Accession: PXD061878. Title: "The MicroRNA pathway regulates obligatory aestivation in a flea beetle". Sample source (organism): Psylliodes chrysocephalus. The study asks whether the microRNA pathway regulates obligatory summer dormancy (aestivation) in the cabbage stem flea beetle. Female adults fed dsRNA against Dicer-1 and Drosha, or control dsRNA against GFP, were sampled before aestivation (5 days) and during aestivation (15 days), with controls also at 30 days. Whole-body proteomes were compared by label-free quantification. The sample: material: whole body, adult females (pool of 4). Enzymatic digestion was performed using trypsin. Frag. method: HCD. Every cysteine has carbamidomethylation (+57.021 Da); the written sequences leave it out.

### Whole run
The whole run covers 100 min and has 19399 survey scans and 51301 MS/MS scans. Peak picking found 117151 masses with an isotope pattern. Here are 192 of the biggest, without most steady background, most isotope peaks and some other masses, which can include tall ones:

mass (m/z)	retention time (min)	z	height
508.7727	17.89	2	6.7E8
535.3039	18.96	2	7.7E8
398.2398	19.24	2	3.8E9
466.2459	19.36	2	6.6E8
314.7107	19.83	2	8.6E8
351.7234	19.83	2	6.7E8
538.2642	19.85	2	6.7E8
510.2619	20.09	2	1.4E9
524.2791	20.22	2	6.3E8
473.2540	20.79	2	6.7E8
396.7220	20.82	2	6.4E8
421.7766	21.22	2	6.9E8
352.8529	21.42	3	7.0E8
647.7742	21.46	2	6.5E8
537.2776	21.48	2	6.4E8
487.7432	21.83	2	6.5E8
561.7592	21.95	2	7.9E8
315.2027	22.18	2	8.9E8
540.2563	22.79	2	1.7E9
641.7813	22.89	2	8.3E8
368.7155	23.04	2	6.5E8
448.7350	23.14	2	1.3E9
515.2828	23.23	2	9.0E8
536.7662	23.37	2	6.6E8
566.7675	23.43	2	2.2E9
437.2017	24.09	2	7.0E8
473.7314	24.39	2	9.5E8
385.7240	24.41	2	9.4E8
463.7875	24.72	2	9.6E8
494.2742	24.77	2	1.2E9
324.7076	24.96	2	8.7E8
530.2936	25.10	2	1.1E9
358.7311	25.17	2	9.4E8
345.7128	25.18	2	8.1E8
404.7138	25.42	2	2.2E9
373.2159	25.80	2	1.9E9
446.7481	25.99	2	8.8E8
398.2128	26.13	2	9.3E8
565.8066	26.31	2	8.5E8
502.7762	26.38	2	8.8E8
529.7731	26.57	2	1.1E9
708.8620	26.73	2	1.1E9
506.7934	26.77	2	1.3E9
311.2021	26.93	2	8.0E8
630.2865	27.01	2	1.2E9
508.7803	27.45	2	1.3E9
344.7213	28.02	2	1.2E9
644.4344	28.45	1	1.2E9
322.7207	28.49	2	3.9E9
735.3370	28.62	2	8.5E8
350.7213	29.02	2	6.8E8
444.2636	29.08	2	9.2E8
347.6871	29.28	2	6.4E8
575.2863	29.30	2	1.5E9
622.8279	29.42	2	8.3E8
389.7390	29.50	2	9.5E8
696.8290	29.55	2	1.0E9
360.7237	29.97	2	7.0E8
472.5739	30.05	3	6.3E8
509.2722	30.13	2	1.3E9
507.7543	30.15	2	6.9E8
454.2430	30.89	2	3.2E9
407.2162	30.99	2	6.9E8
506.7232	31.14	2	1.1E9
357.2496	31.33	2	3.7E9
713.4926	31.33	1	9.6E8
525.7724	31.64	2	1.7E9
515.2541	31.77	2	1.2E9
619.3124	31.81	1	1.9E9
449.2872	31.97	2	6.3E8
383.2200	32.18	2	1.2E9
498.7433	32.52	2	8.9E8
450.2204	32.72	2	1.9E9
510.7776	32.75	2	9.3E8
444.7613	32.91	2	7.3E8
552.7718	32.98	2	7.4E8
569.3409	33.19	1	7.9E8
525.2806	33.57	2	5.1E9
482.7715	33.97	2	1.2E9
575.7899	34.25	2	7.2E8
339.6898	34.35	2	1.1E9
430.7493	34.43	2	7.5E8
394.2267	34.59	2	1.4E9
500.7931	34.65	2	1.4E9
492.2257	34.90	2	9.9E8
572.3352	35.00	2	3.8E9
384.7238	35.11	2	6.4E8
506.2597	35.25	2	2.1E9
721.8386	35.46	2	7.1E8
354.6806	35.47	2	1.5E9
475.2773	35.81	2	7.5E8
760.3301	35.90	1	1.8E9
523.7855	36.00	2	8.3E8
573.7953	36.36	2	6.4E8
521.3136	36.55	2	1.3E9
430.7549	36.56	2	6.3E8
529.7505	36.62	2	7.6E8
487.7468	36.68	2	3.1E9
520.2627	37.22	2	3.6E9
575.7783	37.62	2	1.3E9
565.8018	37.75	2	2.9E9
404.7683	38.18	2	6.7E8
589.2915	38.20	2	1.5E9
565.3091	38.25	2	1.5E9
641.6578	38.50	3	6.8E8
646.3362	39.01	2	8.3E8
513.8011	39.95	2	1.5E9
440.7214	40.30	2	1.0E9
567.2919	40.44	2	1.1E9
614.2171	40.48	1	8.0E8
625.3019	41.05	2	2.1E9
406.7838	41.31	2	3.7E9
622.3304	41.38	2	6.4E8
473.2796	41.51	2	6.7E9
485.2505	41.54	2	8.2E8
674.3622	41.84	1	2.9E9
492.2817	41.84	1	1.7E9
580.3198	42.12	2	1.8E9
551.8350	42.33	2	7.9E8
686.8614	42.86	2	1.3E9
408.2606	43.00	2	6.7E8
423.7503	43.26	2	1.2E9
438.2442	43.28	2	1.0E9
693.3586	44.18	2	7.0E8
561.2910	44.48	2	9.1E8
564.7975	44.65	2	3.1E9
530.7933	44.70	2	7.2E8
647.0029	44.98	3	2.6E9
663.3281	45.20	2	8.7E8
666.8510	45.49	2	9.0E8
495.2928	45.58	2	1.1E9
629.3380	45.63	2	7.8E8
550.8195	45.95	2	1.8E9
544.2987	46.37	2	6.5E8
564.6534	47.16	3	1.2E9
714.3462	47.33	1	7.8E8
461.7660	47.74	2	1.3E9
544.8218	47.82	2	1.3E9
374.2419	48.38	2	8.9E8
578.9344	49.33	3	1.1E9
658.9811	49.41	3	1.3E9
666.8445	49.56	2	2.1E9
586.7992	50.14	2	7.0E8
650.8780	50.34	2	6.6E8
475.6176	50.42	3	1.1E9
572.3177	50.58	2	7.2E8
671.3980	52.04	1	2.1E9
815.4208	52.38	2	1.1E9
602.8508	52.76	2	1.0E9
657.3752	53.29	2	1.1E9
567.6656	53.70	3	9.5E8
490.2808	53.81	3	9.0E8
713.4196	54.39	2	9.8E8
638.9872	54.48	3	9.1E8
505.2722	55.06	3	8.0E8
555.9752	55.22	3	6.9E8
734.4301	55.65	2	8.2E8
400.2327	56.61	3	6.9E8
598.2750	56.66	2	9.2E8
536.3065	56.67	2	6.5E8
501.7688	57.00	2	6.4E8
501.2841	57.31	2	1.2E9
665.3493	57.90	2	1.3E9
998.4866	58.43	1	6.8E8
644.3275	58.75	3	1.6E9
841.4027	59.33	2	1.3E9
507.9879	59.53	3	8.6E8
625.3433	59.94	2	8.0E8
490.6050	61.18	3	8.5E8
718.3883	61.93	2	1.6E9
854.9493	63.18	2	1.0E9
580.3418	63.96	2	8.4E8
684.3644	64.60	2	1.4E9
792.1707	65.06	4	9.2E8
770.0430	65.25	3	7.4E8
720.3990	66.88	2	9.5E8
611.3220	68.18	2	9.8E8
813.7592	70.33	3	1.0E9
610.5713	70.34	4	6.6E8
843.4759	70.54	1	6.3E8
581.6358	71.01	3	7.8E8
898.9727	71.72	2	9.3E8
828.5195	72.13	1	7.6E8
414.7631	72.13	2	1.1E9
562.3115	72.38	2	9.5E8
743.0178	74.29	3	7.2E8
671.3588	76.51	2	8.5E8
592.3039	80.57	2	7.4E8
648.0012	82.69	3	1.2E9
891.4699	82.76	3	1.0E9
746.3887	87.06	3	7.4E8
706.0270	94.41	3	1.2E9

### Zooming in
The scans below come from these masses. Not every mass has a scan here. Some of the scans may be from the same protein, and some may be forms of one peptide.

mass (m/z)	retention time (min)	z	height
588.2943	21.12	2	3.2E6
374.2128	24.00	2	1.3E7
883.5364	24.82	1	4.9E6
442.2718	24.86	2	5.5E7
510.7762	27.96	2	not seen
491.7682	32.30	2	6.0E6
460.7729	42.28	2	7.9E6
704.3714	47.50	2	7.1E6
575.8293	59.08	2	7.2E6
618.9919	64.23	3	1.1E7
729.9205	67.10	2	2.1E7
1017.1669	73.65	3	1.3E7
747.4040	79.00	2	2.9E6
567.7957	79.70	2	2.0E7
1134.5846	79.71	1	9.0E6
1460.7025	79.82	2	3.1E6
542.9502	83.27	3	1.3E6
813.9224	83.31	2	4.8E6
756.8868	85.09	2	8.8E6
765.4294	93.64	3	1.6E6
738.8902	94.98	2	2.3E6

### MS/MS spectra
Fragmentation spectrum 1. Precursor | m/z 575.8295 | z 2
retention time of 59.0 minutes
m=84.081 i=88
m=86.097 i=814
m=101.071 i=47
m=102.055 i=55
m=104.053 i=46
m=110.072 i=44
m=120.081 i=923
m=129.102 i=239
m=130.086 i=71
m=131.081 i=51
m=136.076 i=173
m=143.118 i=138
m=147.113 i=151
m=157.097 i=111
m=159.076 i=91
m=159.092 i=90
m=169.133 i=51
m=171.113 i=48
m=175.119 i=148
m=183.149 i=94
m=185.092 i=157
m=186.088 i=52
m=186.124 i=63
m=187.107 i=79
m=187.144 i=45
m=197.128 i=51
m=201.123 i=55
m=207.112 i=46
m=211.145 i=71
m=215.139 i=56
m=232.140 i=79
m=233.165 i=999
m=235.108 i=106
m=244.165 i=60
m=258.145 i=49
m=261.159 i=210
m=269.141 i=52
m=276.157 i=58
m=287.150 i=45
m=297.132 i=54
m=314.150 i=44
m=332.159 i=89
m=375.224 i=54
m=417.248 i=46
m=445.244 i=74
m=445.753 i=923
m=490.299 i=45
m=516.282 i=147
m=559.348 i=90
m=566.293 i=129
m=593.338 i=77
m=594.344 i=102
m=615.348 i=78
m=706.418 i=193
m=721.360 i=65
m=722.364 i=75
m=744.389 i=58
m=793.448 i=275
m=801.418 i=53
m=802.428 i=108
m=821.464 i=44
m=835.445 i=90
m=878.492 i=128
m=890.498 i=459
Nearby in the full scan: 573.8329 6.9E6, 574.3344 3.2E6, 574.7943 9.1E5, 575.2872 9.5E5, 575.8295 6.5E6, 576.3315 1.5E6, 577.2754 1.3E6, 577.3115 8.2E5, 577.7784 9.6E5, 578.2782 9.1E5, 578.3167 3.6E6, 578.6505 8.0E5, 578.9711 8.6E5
Leading candidate: FLPSFLAVEK
Chance of being right: 0.99
Peak labels: 84.081 [imm. K-17], 86.097 [imm. L/I], 102.055 [imm. E], 120.081 [imm. F], 129.102 [y1-18], 130.086 [y1-17], 143.118 [internal-AV-28], 147.113 [y1], 157.097 [internal-PS-28], 171.113 [internal-AV], 183.149 [internal-LP-28], 185.092 [internal-PS], 207.112 [internal-SF-28], 211.145 [internal-LP], 233.165 [a2], 235.108 [internal-SF], 258.145 [y2-18], 261.159 [b2], 276.157 [y2], 314.150 [internal-PSF-18], 332.159 [internal-PSF], 375.224 [y3], 417.248 [a4], 445.244 [b4], 445.753 [y8^2+], 516.282 [internal-PSFLA], 559.348 [y5], 615.348 [internal-PSFLAV], 706.418 [y6], 793.448 [y7], 890.498 [y8]

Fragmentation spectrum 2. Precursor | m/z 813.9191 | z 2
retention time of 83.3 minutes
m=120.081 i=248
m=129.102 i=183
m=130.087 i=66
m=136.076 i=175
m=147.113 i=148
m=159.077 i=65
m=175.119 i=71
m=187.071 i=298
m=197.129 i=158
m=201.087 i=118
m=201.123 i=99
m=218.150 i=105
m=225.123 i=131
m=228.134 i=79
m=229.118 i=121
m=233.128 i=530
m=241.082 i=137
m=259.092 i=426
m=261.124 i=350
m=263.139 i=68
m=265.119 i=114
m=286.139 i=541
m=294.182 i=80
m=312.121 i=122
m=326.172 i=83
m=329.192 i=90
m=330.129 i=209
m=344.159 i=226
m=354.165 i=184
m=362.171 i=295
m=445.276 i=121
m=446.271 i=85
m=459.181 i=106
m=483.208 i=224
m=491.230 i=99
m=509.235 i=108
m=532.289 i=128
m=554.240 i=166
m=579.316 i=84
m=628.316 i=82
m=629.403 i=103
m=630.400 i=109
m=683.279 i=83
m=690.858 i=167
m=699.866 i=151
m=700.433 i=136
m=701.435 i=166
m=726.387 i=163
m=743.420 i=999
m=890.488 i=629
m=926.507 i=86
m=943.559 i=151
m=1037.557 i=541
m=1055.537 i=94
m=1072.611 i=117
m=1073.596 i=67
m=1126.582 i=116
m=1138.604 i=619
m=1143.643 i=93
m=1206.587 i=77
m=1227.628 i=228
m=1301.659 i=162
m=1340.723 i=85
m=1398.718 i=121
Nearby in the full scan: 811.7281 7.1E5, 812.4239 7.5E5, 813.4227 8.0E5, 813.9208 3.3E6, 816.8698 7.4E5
Leading candidate: IDPYTFFPFGLGPR
Chance of being right: 0.99
Peak labels: 120.081 [imm. F], 136.076 [imm. Y], 175.119 [y1], 201.123 [a2], 228.134 [internal-GLG], 229.118 [b2], 326.172 [b3], 329.192 [y3], 344.159 [internal-PYT-18], 362.171 [internal-PYT], 690.858 [y12-18^2+], 699.866 [y12^2+], 726.387 [y7-17], 743.420 [y7], 890.488 [y8], 1037.557 [y9], 1138.604 [y10], 1301.659 [y11], 1398.718 [y12]

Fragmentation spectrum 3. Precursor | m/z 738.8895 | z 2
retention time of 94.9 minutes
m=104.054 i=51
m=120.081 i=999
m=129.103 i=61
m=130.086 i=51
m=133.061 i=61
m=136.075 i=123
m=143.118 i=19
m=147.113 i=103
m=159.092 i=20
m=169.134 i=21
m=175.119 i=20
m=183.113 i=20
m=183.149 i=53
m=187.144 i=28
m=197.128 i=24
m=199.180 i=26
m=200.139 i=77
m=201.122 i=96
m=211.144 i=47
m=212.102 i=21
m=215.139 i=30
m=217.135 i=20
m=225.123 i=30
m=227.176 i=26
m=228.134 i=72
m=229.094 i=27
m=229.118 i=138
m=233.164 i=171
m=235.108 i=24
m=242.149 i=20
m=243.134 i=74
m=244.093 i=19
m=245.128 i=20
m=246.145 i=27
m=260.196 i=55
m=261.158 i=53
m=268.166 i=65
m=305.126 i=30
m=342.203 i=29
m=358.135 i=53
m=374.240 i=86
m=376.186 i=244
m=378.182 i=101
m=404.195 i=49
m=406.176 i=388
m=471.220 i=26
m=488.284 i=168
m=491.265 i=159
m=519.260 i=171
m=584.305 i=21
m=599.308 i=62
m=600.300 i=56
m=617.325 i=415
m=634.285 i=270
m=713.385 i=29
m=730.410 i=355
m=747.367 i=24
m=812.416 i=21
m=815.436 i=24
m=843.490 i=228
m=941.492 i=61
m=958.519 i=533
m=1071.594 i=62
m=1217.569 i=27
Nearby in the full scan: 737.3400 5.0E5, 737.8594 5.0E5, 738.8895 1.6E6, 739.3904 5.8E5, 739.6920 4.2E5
Leading candidate: (pyro)-QFFIDLIENNLK
Chance of being right: 0.99
Peak labels: 120.081 [imm. F], 129.103 [y1-18], 130.086 [y1-17], 147.113 [y1], 199.180 [internal-LI-28], 200.139 [internal-NL-28], 201.122 [internal-ID-28], 215.139 [internal-IE-28], 225.123 [internal-IE-18], 227.176 [internal-LI], 228.134 [internal-NL], 229.094 [internal-NN], 229.118 [internal-ID], 233.164 [internal-FI-28], 243.134 [internal-IE], 244.093 [internal-EN], 260.196 [y2], 261.158 [internal-FI], 342.203 [internal-IDL], 358.135 [internal-ENN], 374.240 [y3], 376.186 [internal-FID], 378.182 [a3], 406.176 [b3], 471.220 [internal-IENN], 488.284 [y4], 491.265 [a4], 519.260 [b4], 599.308 [y5-18], 600.300 [y5-17], 617.325 [y5], 634.285 [b5], 713.385 [y6-17], 730.410 [y6], 747.367 [b6], 843.490 [y7], 941.492 [y8-17], 958.519 [y8], 1071.594 [y9], 1217.569 [b10]

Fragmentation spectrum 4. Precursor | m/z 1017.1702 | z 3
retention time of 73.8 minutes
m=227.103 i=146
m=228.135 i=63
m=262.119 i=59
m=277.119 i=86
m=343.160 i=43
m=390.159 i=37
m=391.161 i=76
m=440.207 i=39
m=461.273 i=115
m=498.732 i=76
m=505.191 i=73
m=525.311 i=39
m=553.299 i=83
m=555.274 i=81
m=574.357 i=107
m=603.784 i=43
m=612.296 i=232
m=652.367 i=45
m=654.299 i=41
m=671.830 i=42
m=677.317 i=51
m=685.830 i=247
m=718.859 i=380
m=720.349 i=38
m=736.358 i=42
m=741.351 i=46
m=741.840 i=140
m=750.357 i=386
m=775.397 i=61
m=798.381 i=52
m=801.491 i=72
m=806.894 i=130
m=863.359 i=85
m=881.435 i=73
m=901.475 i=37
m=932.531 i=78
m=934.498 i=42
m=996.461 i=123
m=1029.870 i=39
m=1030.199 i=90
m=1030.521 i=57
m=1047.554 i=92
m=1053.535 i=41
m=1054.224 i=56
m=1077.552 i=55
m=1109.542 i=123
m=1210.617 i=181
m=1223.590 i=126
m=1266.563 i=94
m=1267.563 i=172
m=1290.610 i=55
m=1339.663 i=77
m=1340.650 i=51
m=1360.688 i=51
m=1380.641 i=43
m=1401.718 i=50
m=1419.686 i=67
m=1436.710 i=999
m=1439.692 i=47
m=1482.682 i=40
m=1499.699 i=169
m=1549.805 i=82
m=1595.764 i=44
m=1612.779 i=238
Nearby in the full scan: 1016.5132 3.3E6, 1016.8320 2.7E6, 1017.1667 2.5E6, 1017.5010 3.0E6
Leading candidate: KHMEQNLDLNFEIPEYDMNILSNLK as its M+1 isotope
Chance of being right: 0.99
Peak labels: 227.103 [internal-PE], 228.135 [internal-NL], 262.119 [internal-NF], 277.119 [internal-FE], 343.160 [internal-NLD], 391.161 [internal-NFE], 461.273 [y4], 498.732 [b8^2+], 505.191 [internal-PEYD], 555.274 [b9^2+], 574.357 [y5], 603.784 [b10-17^2+], 612.296 [b10^2+], 654.299 [b5], 677.317 [b11-17^2+], 685.830 [b11^2+], 718.859 [y12^2+], 741.351 [b12-18^2+], 741.840 [b12-17^2+], 750.357 [b12^2+], 775.397 [y13^2+], 798.381 [b13-17^2+], 801.491 [y7], 806.894 [b13^2+], 881.435 [b7], 932.531 [y8], 996.461 [b8], 1030.521 [y9-17], 1047.554 [y9], 1109.542 [b9], 1210.617 [y10], 1223.590 [b10], 1339.663 [y11], 1419.686 [y12-17], 1436.710 [y12], 1482.682 [b12-17], 1499.699 [b12], 1549.805 [y13], 1595.764 [b13-17], 1612.779 [b13]

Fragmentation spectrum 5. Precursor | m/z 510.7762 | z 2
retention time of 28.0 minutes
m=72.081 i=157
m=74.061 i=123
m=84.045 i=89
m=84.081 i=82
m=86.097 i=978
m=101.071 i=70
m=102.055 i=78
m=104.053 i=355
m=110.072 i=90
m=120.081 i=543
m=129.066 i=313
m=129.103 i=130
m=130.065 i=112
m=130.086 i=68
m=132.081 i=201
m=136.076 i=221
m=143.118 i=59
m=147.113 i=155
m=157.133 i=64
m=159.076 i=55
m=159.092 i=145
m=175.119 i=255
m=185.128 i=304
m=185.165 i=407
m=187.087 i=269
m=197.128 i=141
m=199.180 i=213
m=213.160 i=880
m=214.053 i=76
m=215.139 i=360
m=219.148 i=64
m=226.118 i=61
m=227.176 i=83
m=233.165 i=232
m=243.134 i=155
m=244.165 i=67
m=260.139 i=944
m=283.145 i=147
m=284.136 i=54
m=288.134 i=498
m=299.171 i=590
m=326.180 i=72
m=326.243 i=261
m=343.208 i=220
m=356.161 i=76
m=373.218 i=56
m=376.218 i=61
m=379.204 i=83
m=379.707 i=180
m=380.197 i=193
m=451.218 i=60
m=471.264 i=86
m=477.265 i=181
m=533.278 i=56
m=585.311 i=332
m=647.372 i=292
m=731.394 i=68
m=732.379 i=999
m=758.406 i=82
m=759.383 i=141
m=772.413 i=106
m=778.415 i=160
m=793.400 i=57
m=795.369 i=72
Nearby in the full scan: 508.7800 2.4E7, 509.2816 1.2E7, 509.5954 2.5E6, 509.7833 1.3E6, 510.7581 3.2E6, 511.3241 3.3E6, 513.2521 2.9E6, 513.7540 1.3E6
Leading candidate: ELMGITGTAK
Chance of being right: 0.70
Peak labels: 74.061 [imm. T], 84.045 [imm. E-18], 84.081 [imm. K-17], 86.097 [imm. L/I], 102.055 [a1], 104.053 [imm. M], 129.103 [y1-18], 130.086 [y1-17], 147.113 [y1], 215.139 [a2], 243.134 [b2], 356.161 [b3-18], 376.218 [y4], 477.265 [y5], 647.372 [y7], 778.415 [y8]

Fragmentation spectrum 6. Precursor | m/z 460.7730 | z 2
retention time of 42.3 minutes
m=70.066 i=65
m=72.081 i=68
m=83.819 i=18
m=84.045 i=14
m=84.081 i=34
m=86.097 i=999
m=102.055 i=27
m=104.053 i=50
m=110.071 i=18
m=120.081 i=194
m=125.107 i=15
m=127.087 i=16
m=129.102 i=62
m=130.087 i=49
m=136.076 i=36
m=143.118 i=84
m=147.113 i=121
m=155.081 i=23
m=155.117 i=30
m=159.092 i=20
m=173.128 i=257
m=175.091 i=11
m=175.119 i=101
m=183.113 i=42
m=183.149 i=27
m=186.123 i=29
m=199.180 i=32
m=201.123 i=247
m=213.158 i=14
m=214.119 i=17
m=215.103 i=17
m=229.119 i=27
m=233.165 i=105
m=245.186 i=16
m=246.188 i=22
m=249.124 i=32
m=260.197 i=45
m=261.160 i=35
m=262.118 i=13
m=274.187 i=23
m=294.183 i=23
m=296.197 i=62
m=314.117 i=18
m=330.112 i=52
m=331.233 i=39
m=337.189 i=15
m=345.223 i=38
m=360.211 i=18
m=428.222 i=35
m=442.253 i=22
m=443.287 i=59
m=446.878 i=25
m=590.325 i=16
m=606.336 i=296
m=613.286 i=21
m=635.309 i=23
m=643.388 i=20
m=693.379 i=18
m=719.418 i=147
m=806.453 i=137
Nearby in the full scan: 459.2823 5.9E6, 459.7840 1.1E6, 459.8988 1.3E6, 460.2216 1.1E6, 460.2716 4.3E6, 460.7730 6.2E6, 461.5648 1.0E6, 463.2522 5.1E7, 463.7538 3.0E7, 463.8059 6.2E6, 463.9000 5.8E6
Leading candidate: LSLFNAVR as its M+1 isotope
Chance of being right: 0.99
Peak labels: 72.081 [imm. V], 86.097 [imm. L/I], 120.081 [imm. F], 173.128 [a2], 175.119 [y1], 183.113 [b2-18], 201.123 [b2], 233.165 [internal-LF-28], 261.160 [internal-LF], 262.118 [internal-FN], 274.187 [y2], 296.197 [b3-18], 345.223 [y3], 360.211 [y6^2+], 606.336 [y5], 719.418 [y6], 806.453 [y7]

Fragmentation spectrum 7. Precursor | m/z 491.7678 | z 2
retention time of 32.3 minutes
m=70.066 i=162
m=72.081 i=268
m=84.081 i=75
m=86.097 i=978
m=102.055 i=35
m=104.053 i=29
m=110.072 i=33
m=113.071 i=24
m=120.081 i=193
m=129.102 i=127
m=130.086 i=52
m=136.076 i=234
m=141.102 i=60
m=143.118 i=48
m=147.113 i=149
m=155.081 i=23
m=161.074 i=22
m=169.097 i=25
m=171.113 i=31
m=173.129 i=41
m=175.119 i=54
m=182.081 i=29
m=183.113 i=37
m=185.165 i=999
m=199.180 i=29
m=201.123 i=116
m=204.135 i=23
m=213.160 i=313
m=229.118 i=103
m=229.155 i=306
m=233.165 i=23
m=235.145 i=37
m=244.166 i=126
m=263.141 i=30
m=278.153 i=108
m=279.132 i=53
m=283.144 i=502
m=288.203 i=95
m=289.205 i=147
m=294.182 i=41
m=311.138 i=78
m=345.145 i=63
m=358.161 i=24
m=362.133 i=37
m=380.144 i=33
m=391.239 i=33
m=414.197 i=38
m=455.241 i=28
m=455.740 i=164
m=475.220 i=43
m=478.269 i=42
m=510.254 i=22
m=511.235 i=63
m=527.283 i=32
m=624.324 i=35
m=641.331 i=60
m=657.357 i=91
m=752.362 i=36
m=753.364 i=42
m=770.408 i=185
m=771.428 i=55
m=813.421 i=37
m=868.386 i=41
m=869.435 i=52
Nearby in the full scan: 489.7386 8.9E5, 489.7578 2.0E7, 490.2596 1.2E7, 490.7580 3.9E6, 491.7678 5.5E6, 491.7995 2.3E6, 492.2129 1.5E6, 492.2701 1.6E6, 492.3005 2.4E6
Leading candidate: LVEYSIMK
Chance of being right: 0.99
Peak labels: 72.081 [imm. V], 84.081 [imm. K-17], 86.097 [imm. L/I], 102.055 [imm. E], 104.053 [imm. M], 129.102 [y1-18], 130.086 [y1-17], 136.076 [imm. Y], 147.113 [y1], 173.129 [internal-SI-28], 183.113 [internal-SI-18], 185.165 [a2], 201.123 [internal-SI], 213.160 [b2], 229.118 [internal-VE], 278.153 [y2], 362.133 [internal-EYS-18], 380.144 [internal-EYS], 391.239 [y3], 478.269 [y4], 641.331 [y5], 752.362 [y6-18], 869.435 [y7]

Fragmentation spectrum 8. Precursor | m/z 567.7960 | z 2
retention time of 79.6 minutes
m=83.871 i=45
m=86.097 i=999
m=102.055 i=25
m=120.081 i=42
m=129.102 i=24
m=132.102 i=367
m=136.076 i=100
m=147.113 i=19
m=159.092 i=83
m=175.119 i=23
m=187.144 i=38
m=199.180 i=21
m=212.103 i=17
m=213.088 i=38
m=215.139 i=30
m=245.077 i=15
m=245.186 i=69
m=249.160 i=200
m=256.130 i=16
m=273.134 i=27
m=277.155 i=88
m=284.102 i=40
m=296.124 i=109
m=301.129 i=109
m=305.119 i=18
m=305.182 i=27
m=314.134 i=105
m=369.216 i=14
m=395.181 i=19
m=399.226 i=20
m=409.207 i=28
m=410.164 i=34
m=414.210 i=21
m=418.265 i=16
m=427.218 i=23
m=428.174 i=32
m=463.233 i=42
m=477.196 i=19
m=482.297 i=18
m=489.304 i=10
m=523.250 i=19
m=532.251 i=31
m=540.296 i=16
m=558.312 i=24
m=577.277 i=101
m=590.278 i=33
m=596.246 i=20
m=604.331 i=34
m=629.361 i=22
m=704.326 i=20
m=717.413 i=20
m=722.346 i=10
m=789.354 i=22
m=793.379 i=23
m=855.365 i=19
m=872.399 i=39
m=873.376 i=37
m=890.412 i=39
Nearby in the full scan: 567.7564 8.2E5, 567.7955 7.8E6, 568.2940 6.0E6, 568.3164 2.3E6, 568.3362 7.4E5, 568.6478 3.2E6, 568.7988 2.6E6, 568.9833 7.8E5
Leading candidate: YIWNPDTII
Chance of being right: 0.99
Peak labels: 86.097 [imm. L/I], 132.102 [y1], 136.076 [imm. Y], 159.092 [imm. W], 187.144 [internal-TI-28], 212.103 [internal-NP], 213.088 [internal-PD], 215.139 [internal-TI], 245.186 [y2], 249.160 [a2], 273.134 [internal-WN-28], 277.155 [b2], 296.124 [internal-PDT-18], 301.129 [internal-WN], 314.134 [internal-PDT], 414.210 [internal-IWN], 427.218 [internal-PDTI], 463.233 [b3], 540.296 [y5-18], 558.312 [y5], 577.277 [b4], 789.354 [b6], 872.399 [b7-18], 873.376 [b7-17], 890.412 [b7]

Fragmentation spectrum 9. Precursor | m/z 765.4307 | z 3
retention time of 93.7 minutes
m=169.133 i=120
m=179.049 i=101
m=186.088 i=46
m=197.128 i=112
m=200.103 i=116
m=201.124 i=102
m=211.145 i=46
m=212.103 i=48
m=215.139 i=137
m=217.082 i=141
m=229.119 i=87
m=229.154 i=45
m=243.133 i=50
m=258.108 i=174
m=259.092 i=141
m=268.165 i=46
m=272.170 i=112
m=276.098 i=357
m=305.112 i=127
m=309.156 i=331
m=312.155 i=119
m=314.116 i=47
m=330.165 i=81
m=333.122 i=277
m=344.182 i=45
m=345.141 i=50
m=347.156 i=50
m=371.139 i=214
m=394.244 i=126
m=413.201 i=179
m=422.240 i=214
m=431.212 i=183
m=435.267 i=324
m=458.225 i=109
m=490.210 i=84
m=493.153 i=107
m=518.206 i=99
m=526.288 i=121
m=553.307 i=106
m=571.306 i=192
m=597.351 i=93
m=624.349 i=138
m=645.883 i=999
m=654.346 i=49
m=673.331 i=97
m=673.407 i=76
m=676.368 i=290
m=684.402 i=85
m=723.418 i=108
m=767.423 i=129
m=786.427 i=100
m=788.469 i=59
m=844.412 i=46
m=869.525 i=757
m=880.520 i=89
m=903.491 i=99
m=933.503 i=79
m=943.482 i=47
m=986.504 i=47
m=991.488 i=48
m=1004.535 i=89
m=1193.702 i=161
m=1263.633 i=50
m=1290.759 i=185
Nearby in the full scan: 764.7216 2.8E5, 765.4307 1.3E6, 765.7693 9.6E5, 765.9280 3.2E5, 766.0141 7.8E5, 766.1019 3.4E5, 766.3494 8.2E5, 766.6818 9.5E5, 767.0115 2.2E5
Leading candidate: DTLTLEIFAPPNIPVGLWAVK
Chance of being right: 0.99
Peak labels: 169.133 [internal-PV-28], 197.128 [internal-PV], 211.145 [internal-IP], 212.103 [internal-PN], 215.139 [internal-TL], 217.082 [b2], 229.154 [y2-17], 243.133 [internal-LE], 309.156 [internal-PPN], 312.155 [b3-18], 330.165 [b3], 344.182 [internal-TLE], 413.201 [b4-18], 422.240 [internal-PPNI], 431.212 [b4], 435.267 [y8^2+], 526.288 [b5-18], 597.351 [y11^2+], 624.349 [internal-PVGLWA], 645.883 [y12^2+], 673.331 [b6], 673.407 [y6], 786.427 [b7], 869.525 [y8], 933.503 [b8], 986.504 [b9-18], 1004.535 [b9], 1193.702 [y11], 1290.759 [y12]

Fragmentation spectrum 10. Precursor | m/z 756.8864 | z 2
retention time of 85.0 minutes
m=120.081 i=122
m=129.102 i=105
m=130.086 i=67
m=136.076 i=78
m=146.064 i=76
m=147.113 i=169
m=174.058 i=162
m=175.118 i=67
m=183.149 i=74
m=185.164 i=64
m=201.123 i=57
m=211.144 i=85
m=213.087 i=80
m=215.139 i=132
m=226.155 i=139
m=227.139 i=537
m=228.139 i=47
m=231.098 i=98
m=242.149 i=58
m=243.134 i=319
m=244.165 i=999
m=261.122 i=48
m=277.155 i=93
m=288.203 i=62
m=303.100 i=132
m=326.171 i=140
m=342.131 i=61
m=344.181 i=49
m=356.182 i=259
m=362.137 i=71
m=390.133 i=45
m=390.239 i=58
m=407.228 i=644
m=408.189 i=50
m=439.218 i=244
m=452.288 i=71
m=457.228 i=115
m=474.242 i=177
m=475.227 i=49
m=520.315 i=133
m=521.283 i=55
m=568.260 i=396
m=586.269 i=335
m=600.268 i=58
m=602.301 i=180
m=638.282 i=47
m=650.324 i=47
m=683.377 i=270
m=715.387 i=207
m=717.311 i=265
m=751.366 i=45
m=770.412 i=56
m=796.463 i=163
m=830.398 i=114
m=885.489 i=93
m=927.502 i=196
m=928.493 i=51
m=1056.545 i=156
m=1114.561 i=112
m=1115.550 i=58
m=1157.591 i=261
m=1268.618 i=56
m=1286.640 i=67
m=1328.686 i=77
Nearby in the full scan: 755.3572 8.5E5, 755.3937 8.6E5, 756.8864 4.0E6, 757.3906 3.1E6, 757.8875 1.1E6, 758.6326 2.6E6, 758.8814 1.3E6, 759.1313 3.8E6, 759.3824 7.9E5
Leading candidate: (ac)-ALETEMLYLYPK
Chance of being right: 0.99
Peak labels: 129.102 [y1-18], 130.086 [y1-17], 136.076 [imm. Y], 147.113 [y1], 213.087 [internal-ET-18], 215.139 [internal-LE-28], 226.155 [y2-18], 227.139 [b2], 231.098 [internal-ET], 243.134 [internal-LE], 244.165 [y2], 261.122 [internal-YP], 277.155 [internal-LY], 326.171 [internal-LET-18], 344.181 [internal-LET], 356.182 [b3], 362.137 [internal-TEM], 390.239 [internal-LYL], 407.228 [y3], 439.218 [b4-18], 457.228 [b4], 520.315 [y4], 521.283 [internal-MLYL], 568.260 [b5-18], 586.269 [b5], 683.377 [y5], 717.311 [b6], 796.463 [y6], 830.398 [b7], 927.502 [y7], 1056.545 [y8], 1157.591 [y9], 1268.618 [y10-18], 1286.640 [y10]

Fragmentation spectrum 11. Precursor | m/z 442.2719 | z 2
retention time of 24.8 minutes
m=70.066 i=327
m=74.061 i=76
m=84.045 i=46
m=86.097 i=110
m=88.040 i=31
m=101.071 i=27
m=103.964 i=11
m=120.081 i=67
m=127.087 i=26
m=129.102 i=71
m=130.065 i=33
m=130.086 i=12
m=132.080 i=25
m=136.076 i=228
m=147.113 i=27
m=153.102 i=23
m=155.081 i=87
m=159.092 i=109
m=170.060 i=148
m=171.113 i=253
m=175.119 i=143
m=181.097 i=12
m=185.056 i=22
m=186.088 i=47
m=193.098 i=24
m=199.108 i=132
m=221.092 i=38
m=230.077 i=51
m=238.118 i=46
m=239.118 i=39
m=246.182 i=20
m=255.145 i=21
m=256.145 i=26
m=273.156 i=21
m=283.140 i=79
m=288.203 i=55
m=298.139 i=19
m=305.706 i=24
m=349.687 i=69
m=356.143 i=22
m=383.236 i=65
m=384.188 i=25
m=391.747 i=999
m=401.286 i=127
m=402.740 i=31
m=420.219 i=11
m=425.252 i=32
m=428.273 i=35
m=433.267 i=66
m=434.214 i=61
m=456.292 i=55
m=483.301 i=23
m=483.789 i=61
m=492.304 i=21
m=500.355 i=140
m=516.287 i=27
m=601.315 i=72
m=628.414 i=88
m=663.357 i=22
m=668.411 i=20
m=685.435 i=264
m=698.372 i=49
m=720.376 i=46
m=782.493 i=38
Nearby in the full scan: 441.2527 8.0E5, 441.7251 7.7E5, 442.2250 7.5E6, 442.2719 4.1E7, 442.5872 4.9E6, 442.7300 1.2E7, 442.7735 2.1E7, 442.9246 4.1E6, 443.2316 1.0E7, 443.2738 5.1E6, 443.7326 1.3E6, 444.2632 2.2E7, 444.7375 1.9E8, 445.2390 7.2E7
Leading candidate: TPGQVLLR
Chance of being right: 0.99
Peak labels: 70.066 [imm. P], 74.061 [a1], 84.045 [imm. Q-17], 86.097 [imm. L/I], 101.071 [imm. Q], 127.087 [internal-PG-28], 155.081 [internal-PG], 171.113 [a2], 175.119 [y1], 181.097 [b2-18], 186.088 [internal-GQ], 199.108 [b2], 238.118 [b3-18], 283.140 [internal-PGQ], 288.203 [y2], 383.236 [y7-17^2+], 384.188 [b4], 391.747 [y7^2+], 401.286 [y3], 433.267 [prec-18^2+], 500.355 [y4], 628.414 [y5], 668.411 [y6-17], 685.435 [y6], 782.493 [y7]

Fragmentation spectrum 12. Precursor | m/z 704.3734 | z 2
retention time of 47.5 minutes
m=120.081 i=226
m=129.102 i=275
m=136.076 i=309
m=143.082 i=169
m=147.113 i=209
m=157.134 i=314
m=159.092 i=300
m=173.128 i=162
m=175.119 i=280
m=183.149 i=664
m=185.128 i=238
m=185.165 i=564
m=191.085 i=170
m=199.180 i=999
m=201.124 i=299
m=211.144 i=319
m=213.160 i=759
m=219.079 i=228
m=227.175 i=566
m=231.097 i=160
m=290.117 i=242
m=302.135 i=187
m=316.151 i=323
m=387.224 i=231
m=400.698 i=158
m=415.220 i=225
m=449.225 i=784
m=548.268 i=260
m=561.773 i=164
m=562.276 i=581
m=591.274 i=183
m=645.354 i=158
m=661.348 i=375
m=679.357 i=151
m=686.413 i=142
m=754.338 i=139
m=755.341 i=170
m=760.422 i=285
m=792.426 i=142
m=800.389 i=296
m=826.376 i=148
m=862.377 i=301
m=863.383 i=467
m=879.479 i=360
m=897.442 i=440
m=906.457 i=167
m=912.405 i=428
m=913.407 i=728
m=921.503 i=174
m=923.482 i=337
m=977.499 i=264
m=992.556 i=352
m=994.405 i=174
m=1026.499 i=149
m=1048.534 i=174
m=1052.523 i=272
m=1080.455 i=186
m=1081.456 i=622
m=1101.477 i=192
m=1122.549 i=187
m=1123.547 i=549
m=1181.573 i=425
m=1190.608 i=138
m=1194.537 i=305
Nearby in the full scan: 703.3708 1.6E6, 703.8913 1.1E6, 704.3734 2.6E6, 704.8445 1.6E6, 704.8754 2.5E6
Leading candidate: LLEEYVLNETGK
Chance of being right: 0.99
Peak labels: 129.102 [y1-18], 136.076 [imm. Y], 147.113 [y1], 199.180 [a2], 227.175 [b2], 548.268 [y5], 661.348 [y6], 760.422 [y7], 906.457 [y8-17], 923.482 [y8], 1052.523 [y9], 1181.573 [y10]
Probable co-eluting peptide: LGLPISAYGEETR, charge 2, m/z 703.37; its peaks: 175.119 [y1], 591.274 [y5], 754.338 [y6], 912.405 [y8], 1122.549 [y10]

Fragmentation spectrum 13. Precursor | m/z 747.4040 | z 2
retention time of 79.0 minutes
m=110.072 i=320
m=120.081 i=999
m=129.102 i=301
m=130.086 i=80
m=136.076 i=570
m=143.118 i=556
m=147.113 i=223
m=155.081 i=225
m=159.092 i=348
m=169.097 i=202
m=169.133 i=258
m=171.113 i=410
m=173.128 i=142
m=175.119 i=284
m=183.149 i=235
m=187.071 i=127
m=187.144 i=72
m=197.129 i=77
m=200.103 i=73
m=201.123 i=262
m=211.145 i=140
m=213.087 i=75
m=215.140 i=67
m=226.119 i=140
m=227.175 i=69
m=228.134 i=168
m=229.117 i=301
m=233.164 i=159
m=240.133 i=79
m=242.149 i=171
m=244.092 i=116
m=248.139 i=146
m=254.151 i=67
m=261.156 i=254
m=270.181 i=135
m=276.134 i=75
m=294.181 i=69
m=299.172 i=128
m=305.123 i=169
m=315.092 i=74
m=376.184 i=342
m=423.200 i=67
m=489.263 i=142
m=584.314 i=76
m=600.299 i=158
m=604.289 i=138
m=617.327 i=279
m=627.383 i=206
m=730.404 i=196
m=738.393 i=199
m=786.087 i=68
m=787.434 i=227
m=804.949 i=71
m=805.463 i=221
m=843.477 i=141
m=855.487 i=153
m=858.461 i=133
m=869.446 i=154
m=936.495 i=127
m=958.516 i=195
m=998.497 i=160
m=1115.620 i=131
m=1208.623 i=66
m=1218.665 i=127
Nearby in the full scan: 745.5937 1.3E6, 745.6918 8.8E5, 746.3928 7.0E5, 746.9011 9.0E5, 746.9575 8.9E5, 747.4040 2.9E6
Compared with scan 3, this peptide measures about 17.03 Da heavier. The peaks in common include that scan's y1, y5, y6 and y8. Moved by the same mass: that scan's b3 to 423.200.
Leading candidate: QFFIDLIENNLK
Chance of being right: 0.99
Peak labels: 120.081 [imm. F], 129.102 [y1-18], 130.086 [y1-17], 147.113 [y1], 248.139 [a2], 276.134 [b2], 376.184 [internal-FID], 423.200 [b3], 600.299 [y5-17], 617.327 [y5], 730.404 [y6], 738.393 [prec-18^2+], 958.516 [y8], 1218.665 [y10]

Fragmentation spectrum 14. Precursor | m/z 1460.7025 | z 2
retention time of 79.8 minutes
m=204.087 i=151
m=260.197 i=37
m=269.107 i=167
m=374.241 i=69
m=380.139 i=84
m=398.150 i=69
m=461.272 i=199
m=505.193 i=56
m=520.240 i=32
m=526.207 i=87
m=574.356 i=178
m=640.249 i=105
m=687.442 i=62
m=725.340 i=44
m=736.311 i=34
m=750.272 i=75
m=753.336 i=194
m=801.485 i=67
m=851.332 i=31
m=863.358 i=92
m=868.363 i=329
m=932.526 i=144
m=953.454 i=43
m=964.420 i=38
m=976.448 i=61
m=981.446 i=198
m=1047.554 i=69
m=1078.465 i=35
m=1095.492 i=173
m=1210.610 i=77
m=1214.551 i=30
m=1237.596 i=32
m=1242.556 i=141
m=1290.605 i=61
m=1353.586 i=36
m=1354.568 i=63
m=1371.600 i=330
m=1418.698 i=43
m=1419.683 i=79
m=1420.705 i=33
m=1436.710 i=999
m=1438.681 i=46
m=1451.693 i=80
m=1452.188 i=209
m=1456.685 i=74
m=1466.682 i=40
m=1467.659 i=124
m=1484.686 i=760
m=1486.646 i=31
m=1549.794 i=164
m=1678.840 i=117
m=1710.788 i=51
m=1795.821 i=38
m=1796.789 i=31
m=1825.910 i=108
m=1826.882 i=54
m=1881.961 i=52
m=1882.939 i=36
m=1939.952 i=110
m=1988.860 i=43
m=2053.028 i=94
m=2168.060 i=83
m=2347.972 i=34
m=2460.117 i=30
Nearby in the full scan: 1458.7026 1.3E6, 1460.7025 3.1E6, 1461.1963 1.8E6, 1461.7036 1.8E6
Leading candidate: HMEQNLDLNFEIPEYDMNILSNLK
Chance of being right: 0.99
Peak labels: 260.197 [y2], 269.107 [b2], 374.241 [y3], 380.139 [b3-18], 398.150 [b3], 461.272 [y4], 505.193 [internal-PEYD], 526.207 [b4], 574.356 [y5], 640.249 [b5], 687.442 [y6], 725.340 [a6], 736.311 [b6-17], 750.272 [internal-PEYDMN], 753.336 [b6], 801.485 [y7], 851.332 [b7-17], 868.363 [b7], 932.526 [y8], 953.454 [a8], 964.420 [b8-17], 981.446 [b8], 1047.554 [y9], 1078.465 [b9-17], 1095.492 [b9], 1210.610 [y10], 1242.556 [b10], 1353.586 [b11-18], 1354.568 [b11-17], 1371.600 [b11], 1418.698 [y12-18], 1419.683 [y12-17], 1436.710 [y12], 1451.693 [prec-18^2+], 1452.188 [prec-17^2+], 1456.685 [a12], 1466.682 [b12-18], 1467.659 [b12-17], 1484.686 [b12], 1549.794 [y13], 1678.840 [y14], 1710.788 [b14], 1825.910 [y15], 1939.952 [y16], 1988.860 [b16], 2053.028 [y17], 2168.060 [y18], 2460.117 [b20]

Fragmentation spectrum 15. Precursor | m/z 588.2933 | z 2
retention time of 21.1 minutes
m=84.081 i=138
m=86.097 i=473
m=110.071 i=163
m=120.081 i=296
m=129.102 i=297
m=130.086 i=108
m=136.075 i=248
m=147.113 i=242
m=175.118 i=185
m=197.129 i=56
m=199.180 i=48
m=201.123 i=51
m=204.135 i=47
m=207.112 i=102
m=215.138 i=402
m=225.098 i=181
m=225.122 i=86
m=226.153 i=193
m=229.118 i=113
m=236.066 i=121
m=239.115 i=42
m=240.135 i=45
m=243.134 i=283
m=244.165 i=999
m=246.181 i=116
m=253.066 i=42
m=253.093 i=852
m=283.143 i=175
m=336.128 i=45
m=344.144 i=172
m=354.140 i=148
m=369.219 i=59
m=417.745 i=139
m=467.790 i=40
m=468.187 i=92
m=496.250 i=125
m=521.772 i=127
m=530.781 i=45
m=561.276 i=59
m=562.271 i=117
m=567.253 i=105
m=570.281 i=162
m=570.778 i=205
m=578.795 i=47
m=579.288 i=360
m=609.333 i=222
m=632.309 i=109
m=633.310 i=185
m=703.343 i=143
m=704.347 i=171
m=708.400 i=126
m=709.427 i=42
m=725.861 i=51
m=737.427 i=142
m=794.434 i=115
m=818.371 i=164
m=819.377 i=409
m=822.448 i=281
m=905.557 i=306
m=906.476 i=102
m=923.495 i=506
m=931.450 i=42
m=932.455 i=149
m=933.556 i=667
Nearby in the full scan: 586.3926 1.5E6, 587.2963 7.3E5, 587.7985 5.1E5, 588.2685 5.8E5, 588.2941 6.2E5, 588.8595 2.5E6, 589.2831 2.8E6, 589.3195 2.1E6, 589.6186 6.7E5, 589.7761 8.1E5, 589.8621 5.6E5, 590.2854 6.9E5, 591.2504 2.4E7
Leading candidate: DHTNVLGYTR
Chance of being right: 0.99
Peak labels: 86.097 [imm. L/I], 110.071 [imm. H], 136.075 [imm. Y], 175.118 [y1], 225.098 [a2], 253.093 [b2], 336.128 [b3-18], 354.140 [b3], 468.187 [b4], 496.250 [y4], 521.772 [y9-18^2+], 530.781 [y9^2+], 567.253 [b5], 579.288 [prec-18^2+], 609.333 [y5], 708.400 [y6], 822.448 [y7], 906.476 [y8-17], 923.495 [y8]

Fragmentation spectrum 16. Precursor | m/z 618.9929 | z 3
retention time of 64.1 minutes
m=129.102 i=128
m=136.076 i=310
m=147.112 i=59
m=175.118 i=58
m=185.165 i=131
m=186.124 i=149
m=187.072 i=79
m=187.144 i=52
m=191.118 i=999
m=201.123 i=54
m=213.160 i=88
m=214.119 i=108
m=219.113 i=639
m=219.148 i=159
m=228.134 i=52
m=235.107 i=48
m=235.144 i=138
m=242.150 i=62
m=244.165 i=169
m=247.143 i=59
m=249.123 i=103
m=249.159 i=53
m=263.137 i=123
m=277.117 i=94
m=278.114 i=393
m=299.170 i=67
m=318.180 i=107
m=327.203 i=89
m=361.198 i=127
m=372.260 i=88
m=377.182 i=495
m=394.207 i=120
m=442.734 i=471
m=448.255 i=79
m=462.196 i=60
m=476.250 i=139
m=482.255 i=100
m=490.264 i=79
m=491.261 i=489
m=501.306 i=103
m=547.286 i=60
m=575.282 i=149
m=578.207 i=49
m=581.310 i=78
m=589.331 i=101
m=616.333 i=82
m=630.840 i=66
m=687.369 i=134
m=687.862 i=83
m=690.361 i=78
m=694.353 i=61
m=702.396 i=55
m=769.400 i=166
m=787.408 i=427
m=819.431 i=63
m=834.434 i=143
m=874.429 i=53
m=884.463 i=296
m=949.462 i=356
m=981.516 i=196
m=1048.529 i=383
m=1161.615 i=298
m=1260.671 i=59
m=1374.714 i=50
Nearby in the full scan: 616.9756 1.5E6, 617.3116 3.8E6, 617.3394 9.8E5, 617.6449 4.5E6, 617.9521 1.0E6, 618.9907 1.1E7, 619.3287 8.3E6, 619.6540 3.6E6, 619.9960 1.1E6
Leading candidate: AFVYNVLVDFADEKPK
Chance of being right: 0.99
Peak labels: 129.102 [y1-18], 136.076 [imm. Y], 147.112 [y1], 185.165 [internal-VL-28], 186.124 [internal-NV-28], 187.072 [internal-AD], 191.118 [a2], 213.160 [internal-VL], 214.119 [internal-NV], 219.113 [b2], 219.148 [internal-FV-28], 235.144 [internal-VY-28], 242.150 [y4-18^2+], 244.165 [y2], 247.143 [internal-FV], 263.137 [internal-VY], 278.114 [internal-YN], 318.180 [b3], 327.203 [internal-NVL], 372.260 [y3], 377.182 [internal-VYN], 476.250 [internal-VYNV], 490.264 [internal-YNVL], 501.306 [y4], 581.310 [y10^2+], 616.333 [y5], 630.840 [y11^2+], 687.369 [y6], 687.862 [y12^2+], 694.353 [b6], 769.400 [y13^2+], 834.434 [y7], 949.462 [y8], 1048.529 [y9], 1161.615 [y10], 1260.671 [y11], 1374.714 [y12]
Probable co-eluting peptide: FEANIIGEPPPTVEWR, charge 3, m/z 618.98; its peaks: 175.118 [y1], 277.117 [b2], 361.198 [y2], 462.196 [b4], 575.282 [b5], 690.361 [y5], 787.408 [y6], 874.429 [b8], 884.463 [y7], 981.516 [y8]

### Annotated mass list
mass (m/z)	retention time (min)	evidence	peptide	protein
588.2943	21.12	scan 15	DHTNVLGYTR	Transglutaminase-like domain-containing protein (A0A9P0CU23)
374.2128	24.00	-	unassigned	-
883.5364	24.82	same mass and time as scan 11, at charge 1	TPGQVLLR	NADP-dependent oxidoreductase domain-containing protein (A0A9P0CYL7)
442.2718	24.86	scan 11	TPGQVLLR	NADP-dependent oxidoreductase domain-containing protein (A0A9P0CYL7)
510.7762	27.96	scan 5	ELMGITGTAK (uncertain)	Transglutaminase-like domain-containing protein (A0A9P0CU23), if the peptide is right
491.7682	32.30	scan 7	LVEYSIMK	Transglutaminase-like domain-containing protein (A0A9P0CU23)
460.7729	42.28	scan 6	LSLFNAVR as its M+1 isotope	Transglutaminase-like domain-containing protein (A0A9P0CU23)
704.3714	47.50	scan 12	LLEEYVLNETGK	Transglutaminase-like domain-containing protein (A0A9P0CU23)
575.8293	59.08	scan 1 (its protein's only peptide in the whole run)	FLPSFLAVEK	N(4)-(beta-N-acetylglucosaminyl)-L-asparaginase (A0A9P0GEB3) (rests on one peptide)
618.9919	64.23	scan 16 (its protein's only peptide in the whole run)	AFVYNVLVDFADEKPK	Ran-specific GTPase-activating protein (A0A9P0GJS2) (rests on one peptide)
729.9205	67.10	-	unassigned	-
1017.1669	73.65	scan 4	KHMEQNLDLNFEIPEYDMNILSNLK as its M+1 isotope	NADP-dependent oxidoreductase domain-containing protein (A0A9P0CYL7)
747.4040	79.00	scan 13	QFFIDLIENNLK	Cytochrome P450 (A0A9P0DC31)
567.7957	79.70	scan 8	YIWNPDTII	NADP-dependent oxidoreductase domain-containing protein (A0A9P0CYL7)
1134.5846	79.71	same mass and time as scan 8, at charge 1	YIWNPDTII	NADP-dependent oxidoreductase domain-containing protein (A0A9P0CYL7)
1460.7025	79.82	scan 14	HMEQNLDLNFEIPEYDMNILSNLK	NADP-dependent oxidoreductase domain-containing protein (A0A9P0CYL7)
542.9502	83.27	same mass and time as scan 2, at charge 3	IDPYTFFPFGLGPR	Cytochrome P450 (A0A9P0DC31)
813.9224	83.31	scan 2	IDPYTFFPFGLGPR	Cytochrome P450 (A0A9P0DC31)
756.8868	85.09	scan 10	(ac)-ALETEMLYLYPK	Transglutaminase-like domain-containing protein (A0A9P0CU23)
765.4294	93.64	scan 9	DTLTLEIFAPPNIPVGLWAVK	Transglutaminase-like domain-containing protein (A0A9P0CU23)
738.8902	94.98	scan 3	(pyro)-QFFIDLIENNLK	Cytochrome P450 (A0A9P0DC31)

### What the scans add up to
- Scans 2, 3 and 13: 2 peptides of Cytochrome P450 (PSYICH_LOCUS13321, A0A9P0DC31). These scans cover residues 247-258 and 434-447 of its 506 residues.
- Scans 4, 8, 11 and 14: 4 peptides of NADP-dependent oxidoreductase domain-containing protein (PSYICH_LOCUS9637, A0A9P0CYL7). These scans cover residues 258-265, 282-306 and 311-319 of its 319 residues.
- Scans 6, 7, 9, 10, 12 and 15: 6 peptides of Transglutaminase-like domain-containing protein (PSYICH_LOCUS6504, A0A9P0CU23). These scans cover residues 2-13, 108-128, 169-180, 419-428, 474-481 and 581-588 of its 713 residues. Scan 5 may belong here too.